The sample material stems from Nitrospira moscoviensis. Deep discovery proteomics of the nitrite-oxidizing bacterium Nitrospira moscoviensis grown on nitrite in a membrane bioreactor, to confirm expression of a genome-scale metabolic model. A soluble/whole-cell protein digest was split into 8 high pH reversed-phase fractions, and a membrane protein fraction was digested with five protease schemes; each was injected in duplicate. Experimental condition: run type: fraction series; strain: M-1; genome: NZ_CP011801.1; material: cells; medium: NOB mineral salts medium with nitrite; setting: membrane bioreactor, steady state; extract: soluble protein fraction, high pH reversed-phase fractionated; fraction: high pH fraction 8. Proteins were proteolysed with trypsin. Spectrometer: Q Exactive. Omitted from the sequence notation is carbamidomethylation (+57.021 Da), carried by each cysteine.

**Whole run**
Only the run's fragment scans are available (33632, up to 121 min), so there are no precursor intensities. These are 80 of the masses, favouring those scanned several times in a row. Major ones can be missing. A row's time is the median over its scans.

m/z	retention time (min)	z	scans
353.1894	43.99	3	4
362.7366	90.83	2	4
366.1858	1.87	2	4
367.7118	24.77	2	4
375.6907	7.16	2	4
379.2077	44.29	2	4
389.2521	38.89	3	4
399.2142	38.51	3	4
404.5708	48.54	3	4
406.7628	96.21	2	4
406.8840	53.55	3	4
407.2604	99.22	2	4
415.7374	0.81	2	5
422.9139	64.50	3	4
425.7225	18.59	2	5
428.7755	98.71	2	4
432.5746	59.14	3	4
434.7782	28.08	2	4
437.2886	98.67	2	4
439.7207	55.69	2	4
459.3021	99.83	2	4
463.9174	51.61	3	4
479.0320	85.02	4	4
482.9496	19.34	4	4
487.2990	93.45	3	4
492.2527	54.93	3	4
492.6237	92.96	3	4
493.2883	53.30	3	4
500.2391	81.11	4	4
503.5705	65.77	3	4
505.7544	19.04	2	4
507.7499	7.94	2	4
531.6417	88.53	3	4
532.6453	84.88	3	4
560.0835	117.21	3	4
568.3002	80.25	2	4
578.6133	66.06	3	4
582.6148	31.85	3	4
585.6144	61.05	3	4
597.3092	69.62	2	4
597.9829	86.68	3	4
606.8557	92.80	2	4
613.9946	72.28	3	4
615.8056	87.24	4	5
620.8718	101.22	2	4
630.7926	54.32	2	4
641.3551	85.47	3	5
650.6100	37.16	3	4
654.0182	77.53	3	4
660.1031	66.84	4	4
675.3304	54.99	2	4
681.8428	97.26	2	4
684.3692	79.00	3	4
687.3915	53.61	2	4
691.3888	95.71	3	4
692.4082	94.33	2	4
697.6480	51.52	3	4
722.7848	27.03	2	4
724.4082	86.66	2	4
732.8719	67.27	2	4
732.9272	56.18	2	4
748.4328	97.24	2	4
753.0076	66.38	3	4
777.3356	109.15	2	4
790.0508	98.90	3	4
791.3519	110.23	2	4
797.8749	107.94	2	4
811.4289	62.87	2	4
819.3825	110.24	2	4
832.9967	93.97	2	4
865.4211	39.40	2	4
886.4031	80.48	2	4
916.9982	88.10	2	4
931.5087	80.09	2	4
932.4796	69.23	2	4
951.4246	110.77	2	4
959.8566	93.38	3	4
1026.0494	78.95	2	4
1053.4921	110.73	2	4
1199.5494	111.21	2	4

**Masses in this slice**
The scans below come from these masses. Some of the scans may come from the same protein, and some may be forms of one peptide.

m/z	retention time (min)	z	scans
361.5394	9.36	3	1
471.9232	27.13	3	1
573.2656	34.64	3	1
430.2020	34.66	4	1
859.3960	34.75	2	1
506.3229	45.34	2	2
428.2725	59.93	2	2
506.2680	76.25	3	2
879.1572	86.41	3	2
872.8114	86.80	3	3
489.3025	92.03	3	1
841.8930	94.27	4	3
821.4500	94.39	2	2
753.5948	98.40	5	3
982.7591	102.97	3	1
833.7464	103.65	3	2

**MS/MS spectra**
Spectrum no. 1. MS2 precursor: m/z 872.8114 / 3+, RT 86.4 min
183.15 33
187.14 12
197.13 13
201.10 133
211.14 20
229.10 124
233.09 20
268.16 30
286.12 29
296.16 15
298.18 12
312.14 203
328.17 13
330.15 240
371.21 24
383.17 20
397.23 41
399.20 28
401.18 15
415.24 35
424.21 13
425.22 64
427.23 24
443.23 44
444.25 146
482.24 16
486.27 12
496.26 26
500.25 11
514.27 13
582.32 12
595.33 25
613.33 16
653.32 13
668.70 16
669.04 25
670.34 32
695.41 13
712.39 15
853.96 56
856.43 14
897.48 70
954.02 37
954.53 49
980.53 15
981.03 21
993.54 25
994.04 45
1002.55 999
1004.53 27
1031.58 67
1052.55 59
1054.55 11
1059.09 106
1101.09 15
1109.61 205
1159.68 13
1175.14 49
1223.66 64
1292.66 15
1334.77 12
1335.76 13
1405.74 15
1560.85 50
Peak labels: 444.25 is y4, 670.34 is y6, 856.43 is y7, 1052.55 is y9, 853.96 is y15++, 897.48 is y16++, 954.02 is y17++, 1002.55 is y18++, 1059.09 is y19++, 1109.61 is y20++, 1175.14 is y21++, 1223.66 is y22++, 268.16 is b3, 399.20 is b4, 500.25 is b5, 613.33 is b6, 427.23 is y4-NH3, 653.32 is y6-NH3, 1292.66 is y11-NH3, 1405.74 is y12-NH3, 993.54 is y18-H2O++, 994.04 is y18-NH3++, 1101.09 is y20-NH3++, 482.24 is b5-H2O, 595.33 is b6-H2O, 371.21 is a4, 183.15 is int LP-CO, 197.13 is int PV, 201.10 is int PM-CO, 211.14 is int LP, 229.10 is int PM, 233.09 is int MT, 298.18 is int PLS, 312.14 is int PMT-H2O, 330.15 is int PMT, 401.18 is int APMT, 443.23 is int PMTL, 582.32 is int PLSGQV, 954.53 is y17++ M+1
Call: VAPMTLPLSGQVITRPVWPEPTAR
Est. probability: 0.99
Protein: Putative Nitrite oxidoreductase, membrane subunit (NITMOv2_3617, A0A0K2GGP7)

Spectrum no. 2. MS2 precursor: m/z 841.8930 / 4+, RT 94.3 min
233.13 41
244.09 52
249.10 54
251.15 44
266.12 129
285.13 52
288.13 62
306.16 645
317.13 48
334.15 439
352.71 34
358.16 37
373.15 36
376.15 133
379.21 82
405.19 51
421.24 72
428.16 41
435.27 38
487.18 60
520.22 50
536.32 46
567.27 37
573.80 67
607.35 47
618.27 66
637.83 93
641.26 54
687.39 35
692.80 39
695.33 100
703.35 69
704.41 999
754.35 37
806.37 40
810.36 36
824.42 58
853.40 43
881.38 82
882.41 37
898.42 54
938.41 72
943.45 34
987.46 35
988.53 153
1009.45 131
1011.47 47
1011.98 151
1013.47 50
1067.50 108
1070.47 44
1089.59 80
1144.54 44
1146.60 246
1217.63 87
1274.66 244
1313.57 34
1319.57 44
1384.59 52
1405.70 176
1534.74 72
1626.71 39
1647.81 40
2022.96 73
Peak labels: 435.27 is y3, 536.32 is y4, 607.35 is y5, 704.41 is y6, 352.71 is y6++, 421.24 is y7++, 988.53 is y8, 1089.59 is y9, 1146.60 is y10, 573.80 is y10++, 1217.63 is y11, 1274.66 is y12, 637.83 is y12++, 1405.70 is y13, 703.35 is y13++, 1534.74 is y14, 1647.81 is y15, 824.42 is y15++, 2022.96 is y18, 1011.98 is y18++, 1144.54 is y20++, 987.46 is y26+++, 334.15 is b2, 405.19 is b3, 520.22 is b4, 687.39 is y6-NH3, 1067.50 is y19-NH3++, 306.16 is a2, 244.09 is int DQ, 251.15 is int IH, 266.12 is int HQ, 285.13 is int FH, 317.13 is int GCV, 358.16 is int DLE, 373.15 is int WAD, 376.15 is int PYD, 379.21 is int IHQ, 618.27 is int PYDLE
Call: FWADQGCVIHQPYDLEMGAGTFHPATFLR
Est. probability: 0.99
Protein: Glycine--tRNA ligase alpha subunit (glyQ, A0A0K2GF60)

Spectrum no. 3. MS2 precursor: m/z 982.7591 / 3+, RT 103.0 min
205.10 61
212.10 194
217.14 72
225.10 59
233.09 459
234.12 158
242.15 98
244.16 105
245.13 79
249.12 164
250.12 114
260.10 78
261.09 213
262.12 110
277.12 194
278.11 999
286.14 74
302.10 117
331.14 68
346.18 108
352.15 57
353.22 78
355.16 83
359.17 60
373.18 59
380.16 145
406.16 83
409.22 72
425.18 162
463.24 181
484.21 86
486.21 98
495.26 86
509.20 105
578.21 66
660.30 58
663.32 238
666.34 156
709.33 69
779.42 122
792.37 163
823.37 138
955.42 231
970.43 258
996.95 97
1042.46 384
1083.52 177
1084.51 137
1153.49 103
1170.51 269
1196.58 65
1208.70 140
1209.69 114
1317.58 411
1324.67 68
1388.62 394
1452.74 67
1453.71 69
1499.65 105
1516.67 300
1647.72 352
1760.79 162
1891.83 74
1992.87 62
Peak labels: 463.24 is y3, 663.32 is y5, 792.37 is y6, 955.42 is y7, 1042.46 is y8, 1170.51 is y9, 1317.58 is y10, 1388.62 is y11, 1516.67 is y12, 1647.72 is y13, 1760.79 is y14, 1891.83 is y15, 1992.87 is y16, 996.95 is y16++, 278.11 is b2, 425.18 is b3, 1153.49 is y9-NH3, 1499.65 is y12-NH3, 260.10 is b2-H2O, 261.09 is b2-NH3, 250.12 is a2, 217.14 is int ML-CO, 234.12 is int NF-CO, 245.13 is int ML, 249.12 is int FE-CO, 262.12 is int NF, 277.12 is int FE, 302.10 is int EGD, 331.14 is int MQA, 346.18 is int TML, 406.16 is int FEE
Call: YNFEEGDVTMLMQAFQSYEAECKR
Est. probability: 0.99
Protein: Glycine--tRNA ligase alpha subunit (glyQ, A0A0K2GF60)

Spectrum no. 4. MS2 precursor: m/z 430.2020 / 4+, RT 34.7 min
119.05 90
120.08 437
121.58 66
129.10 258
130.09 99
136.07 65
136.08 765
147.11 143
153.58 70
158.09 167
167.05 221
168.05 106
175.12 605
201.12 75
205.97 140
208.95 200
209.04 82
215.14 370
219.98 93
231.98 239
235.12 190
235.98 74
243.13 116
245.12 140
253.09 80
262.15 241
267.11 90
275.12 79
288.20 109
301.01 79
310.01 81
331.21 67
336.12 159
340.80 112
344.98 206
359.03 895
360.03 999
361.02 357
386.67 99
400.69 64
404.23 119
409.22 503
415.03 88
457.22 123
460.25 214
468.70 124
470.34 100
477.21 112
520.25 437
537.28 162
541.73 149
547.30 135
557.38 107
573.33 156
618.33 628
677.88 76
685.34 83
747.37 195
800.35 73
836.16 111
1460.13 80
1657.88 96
Peak labels: 175.12 is y1, 262.15 is y2, 409.22 is y3, 537.28 is y4, 336.12 is b3, 477.21 is b8++, 541.73 is b9++, 158.09 is y1-NH3, 245.12 is y2-NH3, 520.25 is y4-NH3, 618.33 is y5-H2O, 747.37 is y6-H2O, 120.08 is imm(F), 136.08 is imm(Y)
Call: YGDIHHETEVQFSR
Est. probability: 0.99
Protein: Glycine--tRNA ligase alpha subunit (glyQ, A0A0K2GF60)

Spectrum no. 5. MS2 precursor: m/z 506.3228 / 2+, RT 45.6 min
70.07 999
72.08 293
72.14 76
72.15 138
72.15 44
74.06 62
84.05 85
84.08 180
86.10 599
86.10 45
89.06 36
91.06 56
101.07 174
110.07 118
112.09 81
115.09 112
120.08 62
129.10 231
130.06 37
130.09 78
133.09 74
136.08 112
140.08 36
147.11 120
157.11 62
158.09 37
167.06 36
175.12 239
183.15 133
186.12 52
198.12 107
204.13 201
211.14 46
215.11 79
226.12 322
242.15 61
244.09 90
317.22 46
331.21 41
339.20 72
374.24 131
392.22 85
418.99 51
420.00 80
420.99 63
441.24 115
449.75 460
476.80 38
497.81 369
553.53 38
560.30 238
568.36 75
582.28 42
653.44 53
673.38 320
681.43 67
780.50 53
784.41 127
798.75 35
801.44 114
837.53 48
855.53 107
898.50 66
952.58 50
Peak labels: 175.12 is y1, 331.21 is y3, 855.53 is y8, 568.36 is b5, 681.43 is b6, 780.50 is b7, 837.53 is b8, 157.11 is y1-H2O, 158.09 is y1-NH3, 215.11 is y2-NH3, 653.44 is a6, 497.81 is precursor-NH3++, 72.08 is imm(V), 84.05 is imm(Q-NH3), 86.10 is imm(L/I), 101.07 is imm(Q), 112.09 is imm(R-NH3)
Call: RGLLQLVGR
Est. probability: 0.99
Protein: Small ribosomal subunit protein uS15 (rpsO, A0A0K2GIR7)
Probable co-eluting peptide: LPQLGEGLGK [z=2] - 147.11 is y1, 204.13 is y2, 211.14 is b2, 317.22 is y3, 339.20 is b3, 374.24 is y4, 560.30 is y6, 673.38 is y7, 801.44 is y8, 898.50 is y9

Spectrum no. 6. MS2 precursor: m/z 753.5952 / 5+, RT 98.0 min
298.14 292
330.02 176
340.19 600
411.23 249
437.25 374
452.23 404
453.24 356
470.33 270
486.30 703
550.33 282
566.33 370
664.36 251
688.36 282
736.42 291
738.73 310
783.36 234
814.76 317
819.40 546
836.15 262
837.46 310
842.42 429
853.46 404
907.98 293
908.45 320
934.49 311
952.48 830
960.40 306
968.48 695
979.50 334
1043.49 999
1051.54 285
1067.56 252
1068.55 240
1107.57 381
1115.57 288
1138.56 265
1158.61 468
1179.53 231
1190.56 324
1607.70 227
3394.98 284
Peak labels: none made
Call: no confident match

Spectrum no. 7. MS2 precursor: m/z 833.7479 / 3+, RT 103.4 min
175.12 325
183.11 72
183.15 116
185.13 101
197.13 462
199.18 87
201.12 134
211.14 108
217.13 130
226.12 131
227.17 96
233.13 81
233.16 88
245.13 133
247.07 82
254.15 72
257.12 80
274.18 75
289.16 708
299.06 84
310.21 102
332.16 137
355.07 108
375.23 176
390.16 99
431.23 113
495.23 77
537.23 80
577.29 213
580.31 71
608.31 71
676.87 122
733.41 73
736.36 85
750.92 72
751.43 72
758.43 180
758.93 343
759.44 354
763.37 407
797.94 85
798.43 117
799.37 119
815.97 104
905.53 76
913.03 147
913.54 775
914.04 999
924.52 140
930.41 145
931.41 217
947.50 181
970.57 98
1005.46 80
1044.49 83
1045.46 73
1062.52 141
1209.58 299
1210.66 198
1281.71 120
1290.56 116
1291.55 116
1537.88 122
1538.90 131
Peak labels: 175.12 is y1, 274.18 is y2, 375.23 is y3, 577.29 is y5, 763.37 is y6, 947.50 is y8, 1062.52 is y9, 1209.58 is y10, 185.13 is b2, 332.16 is b3, 495.23 is b4, 608.31 is b5, 736.36 is b6, 1044.49 is y9-H2O, 580.31 is a5
Call: IAM(ox)YLQQVNNVFDLAWSDTVR
Est. probability: 0.99
Protein: Glycine--tRNA ligase alpha subunit (glyQ, A0A0K2GF60)

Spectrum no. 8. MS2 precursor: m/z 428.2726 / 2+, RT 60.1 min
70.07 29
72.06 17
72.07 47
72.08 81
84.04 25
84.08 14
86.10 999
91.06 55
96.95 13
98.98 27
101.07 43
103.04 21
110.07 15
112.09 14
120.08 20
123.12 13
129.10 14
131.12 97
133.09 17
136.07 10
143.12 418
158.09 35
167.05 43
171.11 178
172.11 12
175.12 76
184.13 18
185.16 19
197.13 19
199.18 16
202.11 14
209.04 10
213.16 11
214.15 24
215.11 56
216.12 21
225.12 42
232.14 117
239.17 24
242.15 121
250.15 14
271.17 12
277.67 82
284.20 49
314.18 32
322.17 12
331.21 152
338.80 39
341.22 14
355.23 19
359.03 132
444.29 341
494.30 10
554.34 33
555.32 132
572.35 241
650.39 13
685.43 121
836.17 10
Peak labels: 175.12 is y1, 232.14 is y2, 331.21 is y3, 444.29 is y4, 572.35 is y5, 685.43 is y6, 171.11 is b2, 284.20 is b3, 158.09 is y1-NH3, 215.11 is y2-NH3, 314.18 is y3-NH3, 555.32 is y5-NH3, 143.12 is a2, 185.16 is int LV-CO, 213.16 is int LV, 214.15 is int LQ-CO, 242.15 is int LQ, 341.22 is int QLV, 355.23 is int LLQ, 72.08 is imm(V), 84.04 is imm(Q-NH3), 86.10 is imm(L/I), 101.07 is imm(Q), 112.09 is imm(R-NH3)
Call: GLLQLVGR
Est. probability: 0.99
Protein: Small ribosomal subunit protein uS15 (rpsO, A0A0K2GIR7)

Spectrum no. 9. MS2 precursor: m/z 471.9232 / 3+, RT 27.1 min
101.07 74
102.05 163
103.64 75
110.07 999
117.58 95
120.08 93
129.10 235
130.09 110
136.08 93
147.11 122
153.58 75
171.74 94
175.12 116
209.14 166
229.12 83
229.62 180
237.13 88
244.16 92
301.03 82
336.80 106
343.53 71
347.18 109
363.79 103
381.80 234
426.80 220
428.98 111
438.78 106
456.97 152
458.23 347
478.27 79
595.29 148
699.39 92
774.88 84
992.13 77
Peak labels: 175.12 is y1, 458.23 is y4, 229.62 is y4++, 595.29 is y5, 237.13 is b2, 478.27 is b4, 347.18 is b3-H2O, 209.14 is a2, 101.07 is imm(Q), 102.05 is imm(E), 110.07 is imm(H)
Call: HVQLVLEHPGER
Est. probability: 0.90
Protein: histidine kinase (NITMOv2_2232, A0A0K2GCH3)

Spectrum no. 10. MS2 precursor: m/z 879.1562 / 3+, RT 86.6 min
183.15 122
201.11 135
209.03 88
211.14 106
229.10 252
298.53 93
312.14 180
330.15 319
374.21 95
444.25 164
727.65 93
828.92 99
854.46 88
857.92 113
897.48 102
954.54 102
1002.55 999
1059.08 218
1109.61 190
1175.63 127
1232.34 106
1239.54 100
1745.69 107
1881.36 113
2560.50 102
Peak labels: 444.25 is y4, 897.48 is y16++, 1002.55 is y18++, 1059.08 is y19++, 1109.61 is y20++
Call: VAPM(ox)TLPLSGQVITRPVWPEPTAR at M+3
Est. probability: 0.60
Protein: Putative Nitrite oxidoreductase, membrane subunit (NITMOv2_3617, A0A0K2GGP7), if the peptide is right

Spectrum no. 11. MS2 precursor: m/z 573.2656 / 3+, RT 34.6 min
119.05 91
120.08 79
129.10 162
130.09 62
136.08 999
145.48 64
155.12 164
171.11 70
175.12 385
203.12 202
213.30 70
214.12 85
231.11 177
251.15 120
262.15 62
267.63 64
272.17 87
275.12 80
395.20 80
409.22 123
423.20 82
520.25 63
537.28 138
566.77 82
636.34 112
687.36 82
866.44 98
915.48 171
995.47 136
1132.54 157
Same neutral mass as scan 4, in a different charge state and at about the same time. Recurring here: that scan's y1, y2, y3 and y4.
Peak labels: 175.12 is y1, 262.15 is y2, 409.22 is y3, 537.28 is y4, 636.34 is y5, 866.44 is y7, 995.47 is y8, 1132.54 is y9, 566.77 is y9++, 520.25 is y4-NH3, 251.15 is int IH, 275.12 is int HH, 423.20 is int GDIH, 120.08 is imm(F), 136.08 is imm(Y)
Call: YGDIHHETEVQFSR
Est. probability: 0.99
Protein: Glycine--tRNA ligase alpha subunit (glyQ, A0A0K2GF60)

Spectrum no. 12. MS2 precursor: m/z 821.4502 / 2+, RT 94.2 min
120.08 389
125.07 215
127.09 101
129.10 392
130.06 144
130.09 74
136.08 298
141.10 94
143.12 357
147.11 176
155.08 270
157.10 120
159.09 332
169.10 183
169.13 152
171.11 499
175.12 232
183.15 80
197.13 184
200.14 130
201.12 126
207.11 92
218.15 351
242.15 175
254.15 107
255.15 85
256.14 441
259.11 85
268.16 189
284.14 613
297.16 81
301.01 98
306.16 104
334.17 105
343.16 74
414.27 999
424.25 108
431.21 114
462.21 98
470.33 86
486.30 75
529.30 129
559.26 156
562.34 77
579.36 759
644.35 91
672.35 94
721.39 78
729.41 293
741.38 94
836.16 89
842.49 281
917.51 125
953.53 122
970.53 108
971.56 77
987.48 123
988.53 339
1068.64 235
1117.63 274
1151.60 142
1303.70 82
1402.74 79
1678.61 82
Peak labels: 147.11 is y1, 218.15 is y2, 414.27 is y4, 529.30 is y5, 729.41 is y7, 842.49 is y8, 1117.63 is y10, 1303.70 is y11, 171.11 is b2, 242.15 is b3, 672.35 is b6, 129.10 is y1-H2O, 130.09 is y1-NH3, 200.14 is y2-H2O, 201.12 is y2-NH3, 953.53 is y9-NH3, 143.12 is a2, 644.35 is a6, 268.16 is int VAP, 431.21 is int PWF, 462.21 is int WFQ, 559.26 is int PWFQ, 120.08 is imm(F), 159.09 is imm(W)
Call: AVAPWFQLSIDPVAK
Est. probability: 0.99
Protein: Putative Nitrite oxidoreductase, membrane subunit (NITMOv2_3617, A0A0K2GGP7)

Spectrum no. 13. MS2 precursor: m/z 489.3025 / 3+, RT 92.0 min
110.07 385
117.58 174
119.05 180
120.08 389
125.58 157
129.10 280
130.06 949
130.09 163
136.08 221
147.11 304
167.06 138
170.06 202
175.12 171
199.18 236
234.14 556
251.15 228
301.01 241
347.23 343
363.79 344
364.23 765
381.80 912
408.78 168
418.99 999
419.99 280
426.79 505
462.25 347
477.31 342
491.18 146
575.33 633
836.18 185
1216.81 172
Peak labels: 147.11 is y1, 234.14 is y2, 347.23 is y3, 462.25 is y4, 575.33 is y5, 364.23 is b3, 477.31 is b4, 129.10 is y1-H2O, 130.09 is y1-NH3, 199.18 is a2, 110.07 is imm(H)
Call: LIHLISTILDLSK
Est. probability: 0.99
Protein: histidine kinase (NITMOv2_2232, A0A0K2GCH3)

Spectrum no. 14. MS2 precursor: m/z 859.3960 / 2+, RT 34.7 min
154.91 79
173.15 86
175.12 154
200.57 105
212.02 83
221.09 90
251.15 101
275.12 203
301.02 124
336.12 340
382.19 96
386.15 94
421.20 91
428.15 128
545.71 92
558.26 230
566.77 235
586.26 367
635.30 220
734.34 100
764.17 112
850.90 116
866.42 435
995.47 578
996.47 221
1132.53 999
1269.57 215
Same neutral mass as scan 11, at another charge and at about the same time. Recurring here: scan 11's y1, y7, y8, y9 and y9++.
Peak labels: 175.12 is y1, 866.42 is y7, 995.47 is y8, 1132.53 is y9, 566.77 is y9++, 1269.57 is y10, 635.30 is y10++, 221.09 is b2, 336.12 is b3, 586.26 is b5, 558.26 is a5, 251.15 is int IH, 275.12 is int HH
Call: YGDIHHETEVQFSR
Est. probability: 0.99
Protein: Glycine--tRNA ligase alpha subunit (glyQ, A0A0K2GF60)

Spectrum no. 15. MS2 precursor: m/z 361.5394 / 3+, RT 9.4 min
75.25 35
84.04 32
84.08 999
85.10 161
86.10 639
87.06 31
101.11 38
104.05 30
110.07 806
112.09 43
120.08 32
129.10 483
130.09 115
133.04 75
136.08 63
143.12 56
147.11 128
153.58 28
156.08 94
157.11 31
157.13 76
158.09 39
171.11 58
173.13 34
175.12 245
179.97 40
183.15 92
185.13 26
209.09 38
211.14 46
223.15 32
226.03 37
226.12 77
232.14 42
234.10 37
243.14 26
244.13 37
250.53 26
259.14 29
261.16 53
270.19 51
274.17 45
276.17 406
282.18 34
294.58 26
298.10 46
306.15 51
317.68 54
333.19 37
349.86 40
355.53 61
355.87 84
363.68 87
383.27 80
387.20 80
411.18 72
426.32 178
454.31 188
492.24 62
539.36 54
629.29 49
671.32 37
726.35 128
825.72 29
Peak labels: 175.12 is y1, 276.17 is y2, 492.24 is y4, 629.29 is y5, 270.19 is b2, 383.27 is b3, 454.31 is b4, 157.11 is y1-H2O, 158.09 is y1-NH3, 259.14 is y2-NH3, 306.15 is y5-H2O++, 426.32 is a4, 355.53 is precursor-H2O+++, 86.10 is imm(L/I), 110.07 is imm(H), 112.09 is imm(R-NH3)
Call: RLLAHTDTR
Est. probability: 0.99
Protein: Glycine--tRNA ligase alpha subunit (glyQ, A0A0K2GF60)

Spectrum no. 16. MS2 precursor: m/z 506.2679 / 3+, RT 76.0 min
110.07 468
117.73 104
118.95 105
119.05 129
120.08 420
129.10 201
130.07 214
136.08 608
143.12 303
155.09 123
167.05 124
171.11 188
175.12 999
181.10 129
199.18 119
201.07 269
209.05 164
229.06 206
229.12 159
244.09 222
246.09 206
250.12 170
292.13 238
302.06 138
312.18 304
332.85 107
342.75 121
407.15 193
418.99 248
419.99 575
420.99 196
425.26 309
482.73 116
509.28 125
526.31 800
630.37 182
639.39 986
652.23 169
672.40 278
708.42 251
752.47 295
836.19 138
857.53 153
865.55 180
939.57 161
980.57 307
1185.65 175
Peak labels: 175.12 is y1, 312.18 is y2, 425.26 is y3, 526.31 is y4, 639.39 is y5, 752.47 is y6, 865.55 is y7, 980.57 is y8, 246.09 is b2, 652.23 is b5, 509.28 is y4-NH3, 229.06 is b2-NH3, 229.12 is int DL, 244.09 is int QD, 292.13 is int YQ, 407.15 is int YQD, 110.07 is imm(H), 136.08 is imm(Y)
Call: MNYQDLILTLHR
Est. probability: 0.99
Protein: Glycine--tRNA ligase alpha subunit (glyQ, A0A0K2GF60)

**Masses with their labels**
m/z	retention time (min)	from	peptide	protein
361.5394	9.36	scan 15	RLLAHTDTR	glyQ
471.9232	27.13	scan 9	HVQLVLEHPGER	histidine kinase (A0A0K2GCH3)
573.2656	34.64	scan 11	YGDIHHETEVQFSR	glyQ
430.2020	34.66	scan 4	YGDIHHETEVQFSR	glyQ
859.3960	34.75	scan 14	YGDIHHETEVQFSR	glyQ
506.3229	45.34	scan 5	RGLLQLVGR	rpsO
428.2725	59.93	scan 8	GLLQLVGR	rpsO
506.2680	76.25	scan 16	MNYQDLILTLHR	glyQ
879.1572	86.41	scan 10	VAPM(ox)TLPLSGQVITRPVWPEPTAR at M+3 (uncertain)	Putative Nitrite oxidoreductase, membrane subunit (A0A0K2GGP7), if the peptide is right
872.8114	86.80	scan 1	VAPMTLPLSGQVITRPVWPEPTAR	Putative Nitrite oxidoreductase, membrane subunit (A0A0K2GGP7)
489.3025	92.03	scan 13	LIHLISTILDLSK	histidine kinase (A0A0K2GCH3)
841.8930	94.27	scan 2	FWADQGCVIHQPYDLEMGAGTFHPATFLR	glyQ
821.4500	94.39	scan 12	AVAPWFQLSIDPVAK	Putative Nitrite oxidoreductase, membrane subunit (A0A0K2GGP7)
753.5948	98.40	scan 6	no label	-
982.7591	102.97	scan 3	YNFEEGDVTMLMQAFQSYEAECKR	glyQ
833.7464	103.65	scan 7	IAM(ox)YLQQVNNVFDLAWSDTVR	glyQ

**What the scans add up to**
- Scans 1 and 12: 2 peptides of Putative Nitrite oxidoreductase, membrane subunit (NITMOv2_3617, A0A0K2GGP7). These scans cover residues 64-87 and 262-276 of its 277 residues. Scan 10 may belong here too.
- Scans 2, 3, 4, 7, 11, 14, 15 and 16: 6 peptides of Glycine--tRNA ligase alpha subunit (glyQ, A0A0K2GF60). These scans cover residues 1-41 and 164-230 of its 307 residues.
- Scans 5 and 8: 2 peptides of Small ribosomal subunit protein uS15 (rpsO, A0A0K2GIR7). These scans cover residues 54-62 of its 89 residues.
- Scans 9 and 13: 2 peptides of histidine kinase (NITMOv2_2232, A0A0K2GCH3). These scans cover residues 326-338 and 372-383 of its 509 residues.